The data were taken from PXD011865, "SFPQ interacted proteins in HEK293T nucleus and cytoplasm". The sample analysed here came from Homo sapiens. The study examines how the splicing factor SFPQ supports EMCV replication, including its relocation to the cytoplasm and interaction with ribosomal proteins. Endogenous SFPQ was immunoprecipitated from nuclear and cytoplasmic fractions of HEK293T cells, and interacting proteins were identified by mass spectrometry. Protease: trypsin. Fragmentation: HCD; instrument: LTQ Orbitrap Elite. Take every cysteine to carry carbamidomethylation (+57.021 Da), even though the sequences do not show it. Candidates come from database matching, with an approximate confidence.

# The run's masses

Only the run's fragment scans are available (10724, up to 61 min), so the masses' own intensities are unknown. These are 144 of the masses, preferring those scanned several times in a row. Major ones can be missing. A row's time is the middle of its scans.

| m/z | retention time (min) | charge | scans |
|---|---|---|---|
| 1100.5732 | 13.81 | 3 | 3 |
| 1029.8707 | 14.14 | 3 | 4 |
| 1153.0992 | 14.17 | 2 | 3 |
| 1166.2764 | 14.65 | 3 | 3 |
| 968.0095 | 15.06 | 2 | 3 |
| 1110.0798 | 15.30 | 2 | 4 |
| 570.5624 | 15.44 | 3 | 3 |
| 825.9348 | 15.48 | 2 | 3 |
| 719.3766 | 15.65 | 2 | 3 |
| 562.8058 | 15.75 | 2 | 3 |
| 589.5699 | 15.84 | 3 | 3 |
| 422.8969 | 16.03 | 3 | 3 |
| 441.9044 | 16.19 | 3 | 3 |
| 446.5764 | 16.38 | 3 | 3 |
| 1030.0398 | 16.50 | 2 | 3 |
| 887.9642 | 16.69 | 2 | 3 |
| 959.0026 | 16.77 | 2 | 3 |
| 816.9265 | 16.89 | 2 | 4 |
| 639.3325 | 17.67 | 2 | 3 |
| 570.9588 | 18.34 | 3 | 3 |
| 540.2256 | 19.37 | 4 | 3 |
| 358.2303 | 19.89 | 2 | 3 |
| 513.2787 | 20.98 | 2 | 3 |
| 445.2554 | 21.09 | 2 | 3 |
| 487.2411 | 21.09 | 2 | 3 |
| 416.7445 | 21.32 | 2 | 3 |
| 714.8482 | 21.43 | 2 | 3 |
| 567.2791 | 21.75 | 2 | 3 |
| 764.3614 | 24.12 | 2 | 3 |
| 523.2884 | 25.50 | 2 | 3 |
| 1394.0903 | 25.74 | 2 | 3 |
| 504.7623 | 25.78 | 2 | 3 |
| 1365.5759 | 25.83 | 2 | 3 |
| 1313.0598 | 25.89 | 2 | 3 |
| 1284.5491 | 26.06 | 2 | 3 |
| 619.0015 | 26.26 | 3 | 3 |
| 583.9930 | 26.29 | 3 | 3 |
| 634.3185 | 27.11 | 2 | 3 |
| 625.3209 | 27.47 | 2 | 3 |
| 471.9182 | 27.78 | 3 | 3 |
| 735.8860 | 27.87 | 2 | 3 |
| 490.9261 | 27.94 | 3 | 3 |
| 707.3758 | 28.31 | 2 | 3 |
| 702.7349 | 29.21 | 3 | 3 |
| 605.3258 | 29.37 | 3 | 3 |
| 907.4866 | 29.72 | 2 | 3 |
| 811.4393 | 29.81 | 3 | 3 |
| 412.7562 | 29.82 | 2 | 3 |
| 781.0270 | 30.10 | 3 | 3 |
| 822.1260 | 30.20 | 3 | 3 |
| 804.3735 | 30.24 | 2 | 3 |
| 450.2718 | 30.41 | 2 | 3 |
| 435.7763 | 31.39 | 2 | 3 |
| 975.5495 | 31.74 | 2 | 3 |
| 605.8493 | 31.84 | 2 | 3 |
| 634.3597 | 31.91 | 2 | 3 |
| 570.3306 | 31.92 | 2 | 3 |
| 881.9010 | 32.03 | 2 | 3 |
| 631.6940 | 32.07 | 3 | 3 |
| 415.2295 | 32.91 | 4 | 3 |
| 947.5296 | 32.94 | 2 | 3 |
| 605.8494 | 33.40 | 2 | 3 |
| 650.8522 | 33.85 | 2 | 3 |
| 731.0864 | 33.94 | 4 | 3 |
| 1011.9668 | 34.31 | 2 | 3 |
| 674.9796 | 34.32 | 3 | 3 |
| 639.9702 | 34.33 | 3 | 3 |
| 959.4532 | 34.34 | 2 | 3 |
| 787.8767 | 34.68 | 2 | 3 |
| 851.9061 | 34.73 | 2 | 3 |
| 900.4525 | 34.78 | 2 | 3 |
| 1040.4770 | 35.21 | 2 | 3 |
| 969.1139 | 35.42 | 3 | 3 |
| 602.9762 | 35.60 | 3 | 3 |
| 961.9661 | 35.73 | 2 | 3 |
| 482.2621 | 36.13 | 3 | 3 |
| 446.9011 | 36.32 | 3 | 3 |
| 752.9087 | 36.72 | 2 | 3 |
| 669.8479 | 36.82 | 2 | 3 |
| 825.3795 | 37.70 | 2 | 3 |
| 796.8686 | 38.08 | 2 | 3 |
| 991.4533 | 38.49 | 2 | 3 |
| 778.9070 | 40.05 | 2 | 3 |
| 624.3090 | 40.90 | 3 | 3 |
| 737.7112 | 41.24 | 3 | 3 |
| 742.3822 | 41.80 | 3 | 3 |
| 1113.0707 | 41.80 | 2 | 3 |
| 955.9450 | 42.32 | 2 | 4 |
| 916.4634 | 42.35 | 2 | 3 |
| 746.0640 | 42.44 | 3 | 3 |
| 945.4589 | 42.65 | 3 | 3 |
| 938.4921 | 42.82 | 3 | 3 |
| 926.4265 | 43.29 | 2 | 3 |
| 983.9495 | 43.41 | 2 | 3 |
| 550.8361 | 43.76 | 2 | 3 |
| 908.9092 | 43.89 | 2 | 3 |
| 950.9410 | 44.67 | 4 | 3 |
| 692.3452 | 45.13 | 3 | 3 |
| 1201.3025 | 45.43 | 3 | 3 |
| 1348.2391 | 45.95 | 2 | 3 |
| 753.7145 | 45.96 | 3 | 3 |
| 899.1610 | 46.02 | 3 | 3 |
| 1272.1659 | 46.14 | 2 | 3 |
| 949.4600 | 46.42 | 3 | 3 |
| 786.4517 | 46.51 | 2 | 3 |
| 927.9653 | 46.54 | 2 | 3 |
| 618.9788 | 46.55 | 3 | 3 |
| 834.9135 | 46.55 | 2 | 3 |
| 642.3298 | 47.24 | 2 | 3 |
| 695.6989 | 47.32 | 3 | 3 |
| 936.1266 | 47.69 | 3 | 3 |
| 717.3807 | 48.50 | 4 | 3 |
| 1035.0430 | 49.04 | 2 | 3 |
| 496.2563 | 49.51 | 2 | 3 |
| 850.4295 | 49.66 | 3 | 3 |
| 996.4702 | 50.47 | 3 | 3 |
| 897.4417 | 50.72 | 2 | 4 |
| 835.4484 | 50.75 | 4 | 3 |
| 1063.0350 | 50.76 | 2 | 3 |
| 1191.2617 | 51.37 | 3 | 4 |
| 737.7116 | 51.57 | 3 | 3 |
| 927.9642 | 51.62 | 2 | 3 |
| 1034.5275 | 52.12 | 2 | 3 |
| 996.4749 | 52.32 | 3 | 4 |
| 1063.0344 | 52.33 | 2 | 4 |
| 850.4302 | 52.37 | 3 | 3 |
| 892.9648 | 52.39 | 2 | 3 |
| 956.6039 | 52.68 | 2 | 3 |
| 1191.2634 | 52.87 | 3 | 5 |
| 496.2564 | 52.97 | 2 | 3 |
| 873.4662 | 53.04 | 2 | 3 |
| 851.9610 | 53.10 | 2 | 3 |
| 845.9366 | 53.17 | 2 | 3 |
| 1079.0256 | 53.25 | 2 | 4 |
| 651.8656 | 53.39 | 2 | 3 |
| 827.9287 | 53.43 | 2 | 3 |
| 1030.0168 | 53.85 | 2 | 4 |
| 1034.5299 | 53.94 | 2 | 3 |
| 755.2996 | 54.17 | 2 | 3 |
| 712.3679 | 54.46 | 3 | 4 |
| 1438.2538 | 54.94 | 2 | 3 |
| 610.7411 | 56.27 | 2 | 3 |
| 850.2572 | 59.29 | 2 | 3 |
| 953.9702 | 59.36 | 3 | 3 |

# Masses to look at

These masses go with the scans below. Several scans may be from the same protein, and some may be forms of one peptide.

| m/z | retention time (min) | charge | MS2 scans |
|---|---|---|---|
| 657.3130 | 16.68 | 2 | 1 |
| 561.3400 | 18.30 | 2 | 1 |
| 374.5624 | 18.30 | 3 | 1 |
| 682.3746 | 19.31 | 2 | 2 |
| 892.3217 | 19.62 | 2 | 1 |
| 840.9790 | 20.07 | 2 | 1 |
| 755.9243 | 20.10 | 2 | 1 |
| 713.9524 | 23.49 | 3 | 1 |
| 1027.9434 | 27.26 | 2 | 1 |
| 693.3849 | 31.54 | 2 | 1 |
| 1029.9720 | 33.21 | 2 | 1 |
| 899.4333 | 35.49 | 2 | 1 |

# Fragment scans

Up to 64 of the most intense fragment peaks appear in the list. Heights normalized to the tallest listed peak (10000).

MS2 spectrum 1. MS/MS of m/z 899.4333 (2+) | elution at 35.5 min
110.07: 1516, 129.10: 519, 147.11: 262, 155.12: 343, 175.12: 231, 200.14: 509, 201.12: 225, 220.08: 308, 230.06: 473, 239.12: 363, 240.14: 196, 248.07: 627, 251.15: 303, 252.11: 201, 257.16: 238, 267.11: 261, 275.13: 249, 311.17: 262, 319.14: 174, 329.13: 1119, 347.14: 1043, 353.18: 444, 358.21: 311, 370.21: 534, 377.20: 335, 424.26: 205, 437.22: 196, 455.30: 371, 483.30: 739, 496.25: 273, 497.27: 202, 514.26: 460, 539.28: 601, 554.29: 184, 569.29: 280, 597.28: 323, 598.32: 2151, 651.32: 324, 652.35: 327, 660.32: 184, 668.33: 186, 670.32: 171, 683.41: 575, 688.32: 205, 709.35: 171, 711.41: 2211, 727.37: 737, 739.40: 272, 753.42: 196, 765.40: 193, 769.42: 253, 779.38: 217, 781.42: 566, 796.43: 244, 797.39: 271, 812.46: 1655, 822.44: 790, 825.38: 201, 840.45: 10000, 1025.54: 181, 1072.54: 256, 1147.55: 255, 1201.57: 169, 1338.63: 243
Ion assignments:
Imm-H	110.07
b3-H2O	329.13
b3	347.14
b2	248.07
y1-H2O	129.10
b2-H2O	230.06
y4	514.26
y3	377.20
y5	651.32
b5	597.28
a2	220.08
a5	569.29
y4-H2O	496.25
y1	147.11
y9	1072.54
b10	1147.55
y11	1338.63
internal LHEG	437.22
a3	319.14
y10	1201.57
Sequence: CSVLHEGLHNHHTEK
Probability correct: 0.99
Competing matches: nothing close

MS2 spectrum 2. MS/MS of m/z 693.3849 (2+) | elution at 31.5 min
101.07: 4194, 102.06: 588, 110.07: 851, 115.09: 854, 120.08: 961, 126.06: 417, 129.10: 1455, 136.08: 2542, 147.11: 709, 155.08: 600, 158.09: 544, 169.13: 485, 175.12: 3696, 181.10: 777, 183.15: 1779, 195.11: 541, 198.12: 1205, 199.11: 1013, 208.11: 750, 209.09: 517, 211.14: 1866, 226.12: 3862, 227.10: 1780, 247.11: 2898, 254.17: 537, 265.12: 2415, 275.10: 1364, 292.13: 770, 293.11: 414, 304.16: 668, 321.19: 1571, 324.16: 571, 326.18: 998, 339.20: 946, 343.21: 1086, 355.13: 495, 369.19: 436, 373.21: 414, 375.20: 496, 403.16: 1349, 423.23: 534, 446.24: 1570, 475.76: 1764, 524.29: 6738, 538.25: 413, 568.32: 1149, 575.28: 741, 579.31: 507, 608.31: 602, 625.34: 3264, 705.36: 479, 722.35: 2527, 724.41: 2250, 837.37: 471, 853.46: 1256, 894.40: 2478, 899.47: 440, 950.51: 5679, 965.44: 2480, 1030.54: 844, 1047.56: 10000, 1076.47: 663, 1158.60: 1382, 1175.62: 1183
Ion assignments:
y10	1047.56
y10 2+	524.29
y9	950.51
Imm-Q	101.07
internal PQ	226.12
y1	175.12
y6	625.34
y7	724.41
b2	211.14
internal PE	227.10
a2	183.15
y9 2+	475.76
b3-H2O	321.19
y11-NH3	1158.60
y8	853.46
internal PQ-CO	198.12
y11	1175.62
y5	568.32
y3	343.21
internal PE-CO	199.11
b3	339.20
y10-NH3	1030.54
internal PEVGPQ	608.31
internal GP	155.08
Imm-E	102.06
internal PPE	324.16
y1-NH3	158.09
internal PP	195.11
internal PPEV	423.23
internal PE-H2O	209.09
y11-H2O 2+	579.31
Sequence: LPQPPEVGPQPAR
Probability correct: 0.99
Competing matches: nothing close

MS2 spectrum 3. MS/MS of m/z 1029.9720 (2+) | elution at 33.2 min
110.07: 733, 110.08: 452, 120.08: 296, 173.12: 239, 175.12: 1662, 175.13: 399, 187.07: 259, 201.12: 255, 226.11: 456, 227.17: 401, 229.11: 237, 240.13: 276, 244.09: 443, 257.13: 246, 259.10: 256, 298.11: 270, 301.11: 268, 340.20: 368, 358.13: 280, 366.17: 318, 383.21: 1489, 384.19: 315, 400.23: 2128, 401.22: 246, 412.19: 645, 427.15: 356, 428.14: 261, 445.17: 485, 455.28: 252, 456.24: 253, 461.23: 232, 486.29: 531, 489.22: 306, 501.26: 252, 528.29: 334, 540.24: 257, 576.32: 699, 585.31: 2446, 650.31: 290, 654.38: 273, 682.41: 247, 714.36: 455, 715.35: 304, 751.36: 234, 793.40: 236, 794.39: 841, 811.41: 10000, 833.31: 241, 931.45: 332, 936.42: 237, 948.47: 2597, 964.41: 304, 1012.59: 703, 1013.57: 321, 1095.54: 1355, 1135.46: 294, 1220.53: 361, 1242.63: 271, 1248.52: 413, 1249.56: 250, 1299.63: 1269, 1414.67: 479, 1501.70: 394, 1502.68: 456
Ion assignments:
y7	811.41
y8	948.47
y5	585.31
y3	400.23
y3-NH3	383.21
y9	1095.54
y11	1299.63
y7-NH3	794.39
Imm-H	110.07
internal PEGQ	412.19
y12	1414.67
y6	714.36
b13	1248.52
y13	1501.70
a13	1220.53
y4	528.29
y8-NH3	931.45
b11	964.41
y11 2+	650.31
b3-H2O	240.13
y10	1242.63
b7-H2O	540.24
b2	201.12
a11	936.42
y7-H2O	793.40
y13 2+	751.36
Sequence: LSGGGGESDGFFHPEGQPQR
Probability correct: 0.99
Competing matches: nothing close

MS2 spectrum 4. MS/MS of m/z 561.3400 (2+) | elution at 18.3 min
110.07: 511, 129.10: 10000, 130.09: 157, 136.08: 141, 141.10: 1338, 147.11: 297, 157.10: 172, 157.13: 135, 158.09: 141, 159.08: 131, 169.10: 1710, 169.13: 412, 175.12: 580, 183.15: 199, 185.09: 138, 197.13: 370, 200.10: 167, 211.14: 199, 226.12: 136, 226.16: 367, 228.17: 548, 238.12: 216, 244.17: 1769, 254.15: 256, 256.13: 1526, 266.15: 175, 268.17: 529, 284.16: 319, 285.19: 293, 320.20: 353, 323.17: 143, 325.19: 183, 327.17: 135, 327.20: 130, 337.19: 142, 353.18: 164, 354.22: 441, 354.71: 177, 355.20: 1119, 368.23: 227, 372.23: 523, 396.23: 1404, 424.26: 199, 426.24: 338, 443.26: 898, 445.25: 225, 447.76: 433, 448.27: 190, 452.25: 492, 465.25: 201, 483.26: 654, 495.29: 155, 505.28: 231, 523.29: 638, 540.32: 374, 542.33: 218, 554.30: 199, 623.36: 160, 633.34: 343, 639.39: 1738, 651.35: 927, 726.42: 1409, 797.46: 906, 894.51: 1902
Ion assignments:
y1-H2O	129.10
y9	894.51
y2	244.17
y6	639.39
internal PAS	256.13
y7	726.42
internal PVAQ	396.23
y3-NH3	355.20
y8	797.46
y4	443.26
internal PASPVA	523.29
b2	228.17
internal PVA	268.17
y3	372.23
internal PASPV	452.25
y3-H2O	354.22
y9 2+	447.76
y2-H2O	226.16
y6 2+	320.20
y4-NH3	426.24
internal SPV	284.16
y1	147.11
y5	542.33
internal PAS-H2O	238.12
b2-NH3	211.14
y7-H2O 2+	354.71
internal SPV-H2O	266.15
internal PASP	353.18
y1-NH3	130.09
Sequence: VKPASPVAQPK
Probability correct: 0.99
Competing matches: nothing close

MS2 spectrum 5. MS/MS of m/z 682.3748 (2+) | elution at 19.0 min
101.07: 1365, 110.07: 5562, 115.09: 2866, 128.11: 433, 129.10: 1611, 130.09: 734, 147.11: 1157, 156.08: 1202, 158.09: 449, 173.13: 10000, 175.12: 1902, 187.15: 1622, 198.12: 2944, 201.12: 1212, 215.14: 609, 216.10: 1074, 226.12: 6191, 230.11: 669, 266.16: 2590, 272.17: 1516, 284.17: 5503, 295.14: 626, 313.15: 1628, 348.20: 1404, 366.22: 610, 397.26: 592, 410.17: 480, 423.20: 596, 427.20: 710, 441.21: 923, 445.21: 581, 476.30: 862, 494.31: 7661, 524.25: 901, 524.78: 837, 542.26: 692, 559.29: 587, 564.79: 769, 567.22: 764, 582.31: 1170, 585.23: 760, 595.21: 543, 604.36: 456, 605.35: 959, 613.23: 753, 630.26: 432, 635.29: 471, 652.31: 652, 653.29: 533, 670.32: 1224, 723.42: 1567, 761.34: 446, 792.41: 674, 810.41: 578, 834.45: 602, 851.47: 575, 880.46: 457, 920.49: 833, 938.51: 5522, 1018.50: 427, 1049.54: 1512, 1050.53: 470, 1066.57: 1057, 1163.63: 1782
Ion assignments:
a2	173.13
y4	494.31
internal PQ	226.12
Imm-H	110.07
y8	938.51
y2	284.17
internal PQ-CO	198.12
y2-H2O	266.16
y10	1163.63
internal PQS	313.15
y1-H2O	129.10
y6	723.42
y9-NH3	1049.54
internal PLH	348.20
Imm-Q	101.07
internal PQSQTQ	670.32
b2	201.12
y10 2+	582.31
y1	147.11
internal QS	216.10
y9	1066.57
y5-NH3	605.35
internal PQSQ	441.21
y4-H2O	476.30
y9-H2O 2+	524.78
y1-NH3	130.09
internal PQSQT	542.26
internal QT	230.11
internal PQS-H2O	295.14
y7-NH3	834.45
y3	397.26
internal QSQT	445.21
y7	851.47
Sequence: TVPQSQTQPLHK
Probability correct: 0.99
Competing matches: nothing close

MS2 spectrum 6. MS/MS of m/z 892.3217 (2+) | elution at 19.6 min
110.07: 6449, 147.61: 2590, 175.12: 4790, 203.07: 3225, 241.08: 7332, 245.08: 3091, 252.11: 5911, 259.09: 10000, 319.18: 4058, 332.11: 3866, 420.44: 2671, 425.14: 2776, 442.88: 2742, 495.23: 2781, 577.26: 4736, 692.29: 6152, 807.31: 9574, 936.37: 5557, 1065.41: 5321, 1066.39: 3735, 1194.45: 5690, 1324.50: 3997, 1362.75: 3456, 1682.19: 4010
Ion assignments:
b2	259.09
y7	807.31
b2-H2O	241.08
y6	692.29
y10	1194.45
y8	936.37
y9	1065.41
y1	175.12
y5	577.26
y3	319.18
internal ESD	332.11
internal SD	203.07
internal DE	245.08
Sequence: EESDEEEEDDEESGR
Probability correct: 0.99
Competing matches: nothing close

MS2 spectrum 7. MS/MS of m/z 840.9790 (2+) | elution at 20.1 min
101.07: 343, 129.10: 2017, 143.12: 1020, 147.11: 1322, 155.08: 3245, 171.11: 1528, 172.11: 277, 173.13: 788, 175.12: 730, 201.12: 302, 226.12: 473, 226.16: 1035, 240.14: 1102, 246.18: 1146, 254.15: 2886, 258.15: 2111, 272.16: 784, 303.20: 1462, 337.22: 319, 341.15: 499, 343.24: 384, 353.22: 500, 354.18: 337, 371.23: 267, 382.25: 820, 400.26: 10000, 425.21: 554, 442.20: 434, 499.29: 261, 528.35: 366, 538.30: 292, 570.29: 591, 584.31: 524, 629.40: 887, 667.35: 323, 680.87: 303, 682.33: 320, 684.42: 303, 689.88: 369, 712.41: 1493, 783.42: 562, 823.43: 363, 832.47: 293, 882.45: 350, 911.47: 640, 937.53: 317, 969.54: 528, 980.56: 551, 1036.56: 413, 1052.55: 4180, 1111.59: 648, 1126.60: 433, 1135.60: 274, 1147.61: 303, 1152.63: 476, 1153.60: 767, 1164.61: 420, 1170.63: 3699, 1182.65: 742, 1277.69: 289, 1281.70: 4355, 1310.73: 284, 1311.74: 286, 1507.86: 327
Ion assignments:
y4	400.26
b12	1281.70
b10	1052.55
internal PG	155.08
internal PGV	254.15
b3	258.15
y1-H2O	129.10
b2	171.11
b7	712.41
y3	303.20
y1	147.11
y2	246.18
b3-H2O	240.14
internal KP	226.16
a2	143.12
y6	629.40
y4-H2O	382.25
internal SI-CO	173.13
internal ASI	272.16
b11	1153.60
internal PQDTK	570.29
y9	969.54
b4-H2O	353.22
internal PQD	341.15
internal PQ	226.12
internal PQDT	442.20
a4	343.24
b13 2+	689.88
y5	528.35
Imm-Q	101.07
b9	937.53
a7	684.42
b13-H2O 2+	680.87
internal SI	201.12
b6-H2O	538.30
y12 isotope	1311.74
y12	1310.73
b11-H2O	1135.60
b4	371.23
b5	499.29
Sequence: VASIQGRPQDTKPGVK
Probability correct: 0.99
Competing matches: nothing close

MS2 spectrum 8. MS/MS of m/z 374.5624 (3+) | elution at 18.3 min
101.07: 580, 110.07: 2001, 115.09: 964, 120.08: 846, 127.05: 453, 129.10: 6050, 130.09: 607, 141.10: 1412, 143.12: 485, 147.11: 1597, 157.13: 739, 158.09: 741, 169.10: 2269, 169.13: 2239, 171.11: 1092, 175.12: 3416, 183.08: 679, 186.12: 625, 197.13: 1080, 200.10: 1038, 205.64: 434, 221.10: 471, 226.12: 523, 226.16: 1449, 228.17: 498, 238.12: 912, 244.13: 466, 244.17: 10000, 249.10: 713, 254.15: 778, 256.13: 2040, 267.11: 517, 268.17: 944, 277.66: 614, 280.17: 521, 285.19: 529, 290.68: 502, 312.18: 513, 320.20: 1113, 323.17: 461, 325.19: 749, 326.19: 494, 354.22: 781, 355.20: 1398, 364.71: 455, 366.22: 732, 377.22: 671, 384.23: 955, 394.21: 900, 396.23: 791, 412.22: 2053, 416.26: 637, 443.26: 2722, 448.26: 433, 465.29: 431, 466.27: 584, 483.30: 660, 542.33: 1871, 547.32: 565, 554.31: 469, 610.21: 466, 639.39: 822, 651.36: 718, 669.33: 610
Same neutral mass as scan 4, in a different charge state and at about the same time. The peaks in common include scan 4's b2, y1, y2, y4, y5, y6 and y6 2+.
Ion assignments:
y2	244.17
y1-H2O	129.10
y4	443.26
internal PAS	256.13
y5	542.33
y1	147.11
y2-H2O	226.16
y3-NH3	355.20
y6 2+	320.20
internal KPAS	384.23
internal PVA	268.17
internal PAS-H2O	238.12
y6	639.39
internal PVAQ	396.23
y3-H2O	354.22
b5	483.30
y1-NH3	130.09
b5-NH3	466.27
Imm-Q	101.07
b6 2+	290.68
b2	228.17
b5-H2O	465.29
Sequence: VKPASPVAQPK
Probability correct: 0.99
Competing matches: nothing close

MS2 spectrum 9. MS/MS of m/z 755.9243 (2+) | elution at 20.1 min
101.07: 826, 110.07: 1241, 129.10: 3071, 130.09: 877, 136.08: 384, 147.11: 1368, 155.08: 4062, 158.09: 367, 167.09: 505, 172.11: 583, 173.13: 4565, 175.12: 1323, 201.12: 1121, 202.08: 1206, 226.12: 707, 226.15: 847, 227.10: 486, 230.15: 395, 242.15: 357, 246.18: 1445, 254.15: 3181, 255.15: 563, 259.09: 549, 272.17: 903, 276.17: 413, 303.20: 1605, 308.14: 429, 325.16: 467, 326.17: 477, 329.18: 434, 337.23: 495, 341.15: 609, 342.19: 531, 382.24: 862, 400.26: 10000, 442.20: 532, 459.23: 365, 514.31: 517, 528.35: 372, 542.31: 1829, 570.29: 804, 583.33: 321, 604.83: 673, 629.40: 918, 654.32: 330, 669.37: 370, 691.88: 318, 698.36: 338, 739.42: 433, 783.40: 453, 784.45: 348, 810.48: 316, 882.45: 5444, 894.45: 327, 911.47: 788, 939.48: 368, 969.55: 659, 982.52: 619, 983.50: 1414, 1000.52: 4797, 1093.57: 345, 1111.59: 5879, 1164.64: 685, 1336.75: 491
Against scan 7, this peptide measures about 170.11 Da lighter. Recurring here: scan 7's y1, y2, y3, y4, y5, y6 and y9. Moved by the same mass: that scan's b4 to 201.12 (b2 here), b5 to 329.18 (b3 here), b7 to 542.31 (b5 here), b10 to 882.45 (b8 here), b11 to 983.50 (b9 here).
Ion assignments:
y4	400.26
b10	1111.59
b8	882.45
a2	173.13
internal PG	155.08
internal PGV	254.15
y1-H2O	129.10
b5	542.31
y3	303.20
y2	246.18
b9	983.50
y1	147.11
b2	201.12
y6	629.40
y1-NH3	130.09
y4-H2O	382.24
internal KP	226.15
Imm-Q	101.07
internal PQDTK	570.29
internal PQ	226.12
b11 2+	604.83
y9	969.55
internal PQD	341.15
internal PQDT	442.20
internal QGR	342.19
a5	514.31
b3	329.18
internal TK	230.15
y5	528.35
internal IQ	242.15
y11-NH3 2+	583.33
Sequence: SIQGRPQDTKPGVK
Probability correct: 0.99
Competing matches: nothing close

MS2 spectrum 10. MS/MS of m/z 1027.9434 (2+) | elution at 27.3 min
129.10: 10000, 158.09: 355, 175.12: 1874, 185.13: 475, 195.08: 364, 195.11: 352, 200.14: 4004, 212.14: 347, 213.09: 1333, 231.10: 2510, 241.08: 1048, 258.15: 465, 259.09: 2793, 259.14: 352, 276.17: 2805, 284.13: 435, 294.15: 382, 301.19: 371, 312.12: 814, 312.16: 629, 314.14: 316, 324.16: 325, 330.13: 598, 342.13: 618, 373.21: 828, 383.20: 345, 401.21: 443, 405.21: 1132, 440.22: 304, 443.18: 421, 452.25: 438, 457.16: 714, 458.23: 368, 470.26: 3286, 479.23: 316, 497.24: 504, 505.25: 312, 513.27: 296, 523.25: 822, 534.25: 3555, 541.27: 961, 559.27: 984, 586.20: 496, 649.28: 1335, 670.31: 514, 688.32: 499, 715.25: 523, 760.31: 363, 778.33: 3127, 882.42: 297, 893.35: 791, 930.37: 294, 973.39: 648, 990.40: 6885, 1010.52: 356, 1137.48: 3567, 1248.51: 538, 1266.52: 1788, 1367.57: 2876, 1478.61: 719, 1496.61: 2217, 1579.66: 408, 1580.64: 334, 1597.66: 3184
Ion assignments:
y8	990.40
internal AK	200.14
y9	1137.48
y4	534.25
y13	1597.66
y6	778.33
y11	1367.57
y2	276.17
b2	259.09
a2	231.10
y12	1496.61
y1	175.12
y10	1266.52
y5	649.28
internal PD	213.09
y3	405.21
b2-H2O	241.08
b5	559.27
b5-H2O	541.27
b3-H2O	312.12
y7	893.35
y12-H2O	1478.61
internal PDED	457.16
y8-NH3	973.39
internal PDE	342.13
b3	330.13
y10-H2O	1248.51
b6-H2O	670.31
b6	688.32
internal PDEDE	586.20
y13-H2O	1579.66
internal AKT	301.19
b4	458.23
y6-H2O	760.31
y1-NH3	158.09
y2-NH3	259.14
y13-NH3	1580.64
b4-H2O	440.22
Sequence: EEAKTETEFPDEDEETR
Probability correct: 0.99
Competing matches: nothing close

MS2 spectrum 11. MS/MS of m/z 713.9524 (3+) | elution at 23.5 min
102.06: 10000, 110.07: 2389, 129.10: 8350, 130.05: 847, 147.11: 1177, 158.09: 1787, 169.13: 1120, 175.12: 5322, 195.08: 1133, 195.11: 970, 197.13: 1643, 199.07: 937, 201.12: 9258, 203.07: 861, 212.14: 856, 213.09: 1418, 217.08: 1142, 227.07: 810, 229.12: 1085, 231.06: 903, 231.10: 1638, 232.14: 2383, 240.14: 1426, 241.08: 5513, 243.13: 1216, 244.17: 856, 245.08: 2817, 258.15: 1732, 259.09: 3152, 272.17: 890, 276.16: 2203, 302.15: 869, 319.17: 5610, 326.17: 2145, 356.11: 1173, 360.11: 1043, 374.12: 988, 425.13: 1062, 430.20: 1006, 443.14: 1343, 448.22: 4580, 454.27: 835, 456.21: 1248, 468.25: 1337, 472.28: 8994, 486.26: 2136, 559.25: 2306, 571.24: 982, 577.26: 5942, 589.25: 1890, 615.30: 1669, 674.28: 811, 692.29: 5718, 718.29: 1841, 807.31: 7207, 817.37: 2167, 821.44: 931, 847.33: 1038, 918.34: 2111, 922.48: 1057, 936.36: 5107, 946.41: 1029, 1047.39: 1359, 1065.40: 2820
Compared with scan 6, the neutral mass is about 356.21 Da heavier. Shared peaks include that scan's y1, y3, y5, y6, y7, y8 and y9. Shifted by that mass: that scan's b2 to 615.30 (b5 here).
Ion assignments:
Imm-E	102.06
a2	201.12
y7	807.31
y5	577.26
y6	692.29
y3	319.17
internal EE-H2O	241.08
y1	175.12
y8	936.36
y4	448.22
internal EE	259.09
y9	1065.40
internal DE	245.08
y2	232.14
y5-H2O	559.25
b7	817.37
b4	486.26
y8-H2O	918.34
y1-NH3	158.09
internal KE	258.15
b5	615.30
internal EE-CO	231.10
internal KE-H2O	240.14
y9-H2O	1047.39
b4-H2O	468.25
internal DEE-H2O	356.11
internal ES	217.08
b2	229.12
internal EDD	360.11
b8	946.41
y4-H2O	430.20
internal DEE	374.12
internal ES-H2O	199.07
internal DD	231.06
y3-NH3	302.15
internal SD	203.07
y6-H2O	674.28
internal DE-H2O	227.07
Sequence: DIKEESDEEEEDDEESGR
Probability correct: 0.99
Competing matches: nothing close

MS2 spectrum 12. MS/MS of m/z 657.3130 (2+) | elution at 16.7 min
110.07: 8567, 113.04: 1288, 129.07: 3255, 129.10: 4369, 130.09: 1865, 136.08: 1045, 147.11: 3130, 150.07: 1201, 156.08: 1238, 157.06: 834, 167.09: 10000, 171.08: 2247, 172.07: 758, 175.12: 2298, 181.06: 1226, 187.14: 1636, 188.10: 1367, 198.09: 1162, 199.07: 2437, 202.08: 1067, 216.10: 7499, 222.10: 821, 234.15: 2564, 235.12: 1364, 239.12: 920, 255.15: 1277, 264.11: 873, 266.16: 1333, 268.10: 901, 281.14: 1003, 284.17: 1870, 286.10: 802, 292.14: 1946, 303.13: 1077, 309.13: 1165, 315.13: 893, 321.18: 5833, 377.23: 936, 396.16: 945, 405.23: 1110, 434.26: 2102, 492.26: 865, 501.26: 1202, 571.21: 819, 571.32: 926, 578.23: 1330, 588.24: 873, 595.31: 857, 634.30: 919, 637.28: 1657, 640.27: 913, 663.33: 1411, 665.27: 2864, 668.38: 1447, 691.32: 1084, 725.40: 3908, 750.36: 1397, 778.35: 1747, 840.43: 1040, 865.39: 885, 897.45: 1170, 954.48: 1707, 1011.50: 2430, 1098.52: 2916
Ion assignments:
Imm-H	110.07
b2	216.10
y3	321.18
y1-H2O	129.10
y7	725.40
y1	147.11
y12	1098.52
y2	234.15
b2-NH3	199.07
y11	1011.50
y4	434.26
internal GPH	292.14
y1-NH3	130.09
y10	954.48
y6	668.38
a2	188.10
internal PH	235.12
y9	897.45
b2-H2O	198.09
internal GPHI	405.23
b3	303.13
internal NS	202.08
y8	840.43
y5	571.32
b7-H2O	571.21
b3-NH3	286.10
internal GGG	172.07
Sequence: TNSGGGDGPHISSK
Probability correct: 0.99
Competing matches: nothing close

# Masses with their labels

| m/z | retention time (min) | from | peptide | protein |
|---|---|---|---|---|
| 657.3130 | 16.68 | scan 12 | TNSGGGDGPHISSK | RBM33 |
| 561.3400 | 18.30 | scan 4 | VKPASPVAQPK | RBM33 |
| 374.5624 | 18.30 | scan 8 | VKPASPVAQPK | RBM33 |
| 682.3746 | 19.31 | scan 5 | TVPQSQTQPLHK | RBM33 |
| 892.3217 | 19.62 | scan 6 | EESDEEEEDDEESGR | RBM33 |
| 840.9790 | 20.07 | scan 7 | VASIQGRPQDTKPGVK | RBM33 |
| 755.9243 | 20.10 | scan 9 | SIQGRPQDTKPGVK | RBM33 |
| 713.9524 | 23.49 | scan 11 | DIKEESDEEEEDDEESGR | RBM33 |
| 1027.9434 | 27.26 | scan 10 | EEAKTETEFPDEDEETR | RBM33 |
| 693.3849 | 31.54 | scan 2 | LPQPPEVGPQPAR | RBM33 |
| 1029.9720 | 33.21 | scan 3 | LSGGGGESDGFFHPEGQPQR | RBM33 |
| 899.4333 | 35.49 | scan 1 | CSVLHEGLHNHHTEK | - |

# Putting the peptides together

- Scans 2, 3, 4, 5, 6, 7, 8, 9, 10, 11 and 12: 10 peptides of RNA-binding protein 33 (RBM33, Q96EV2). These scans cover residues 200-217, 761-788, 918-929, 949-964, 971-984 and 990-1022 of its 1170 residues.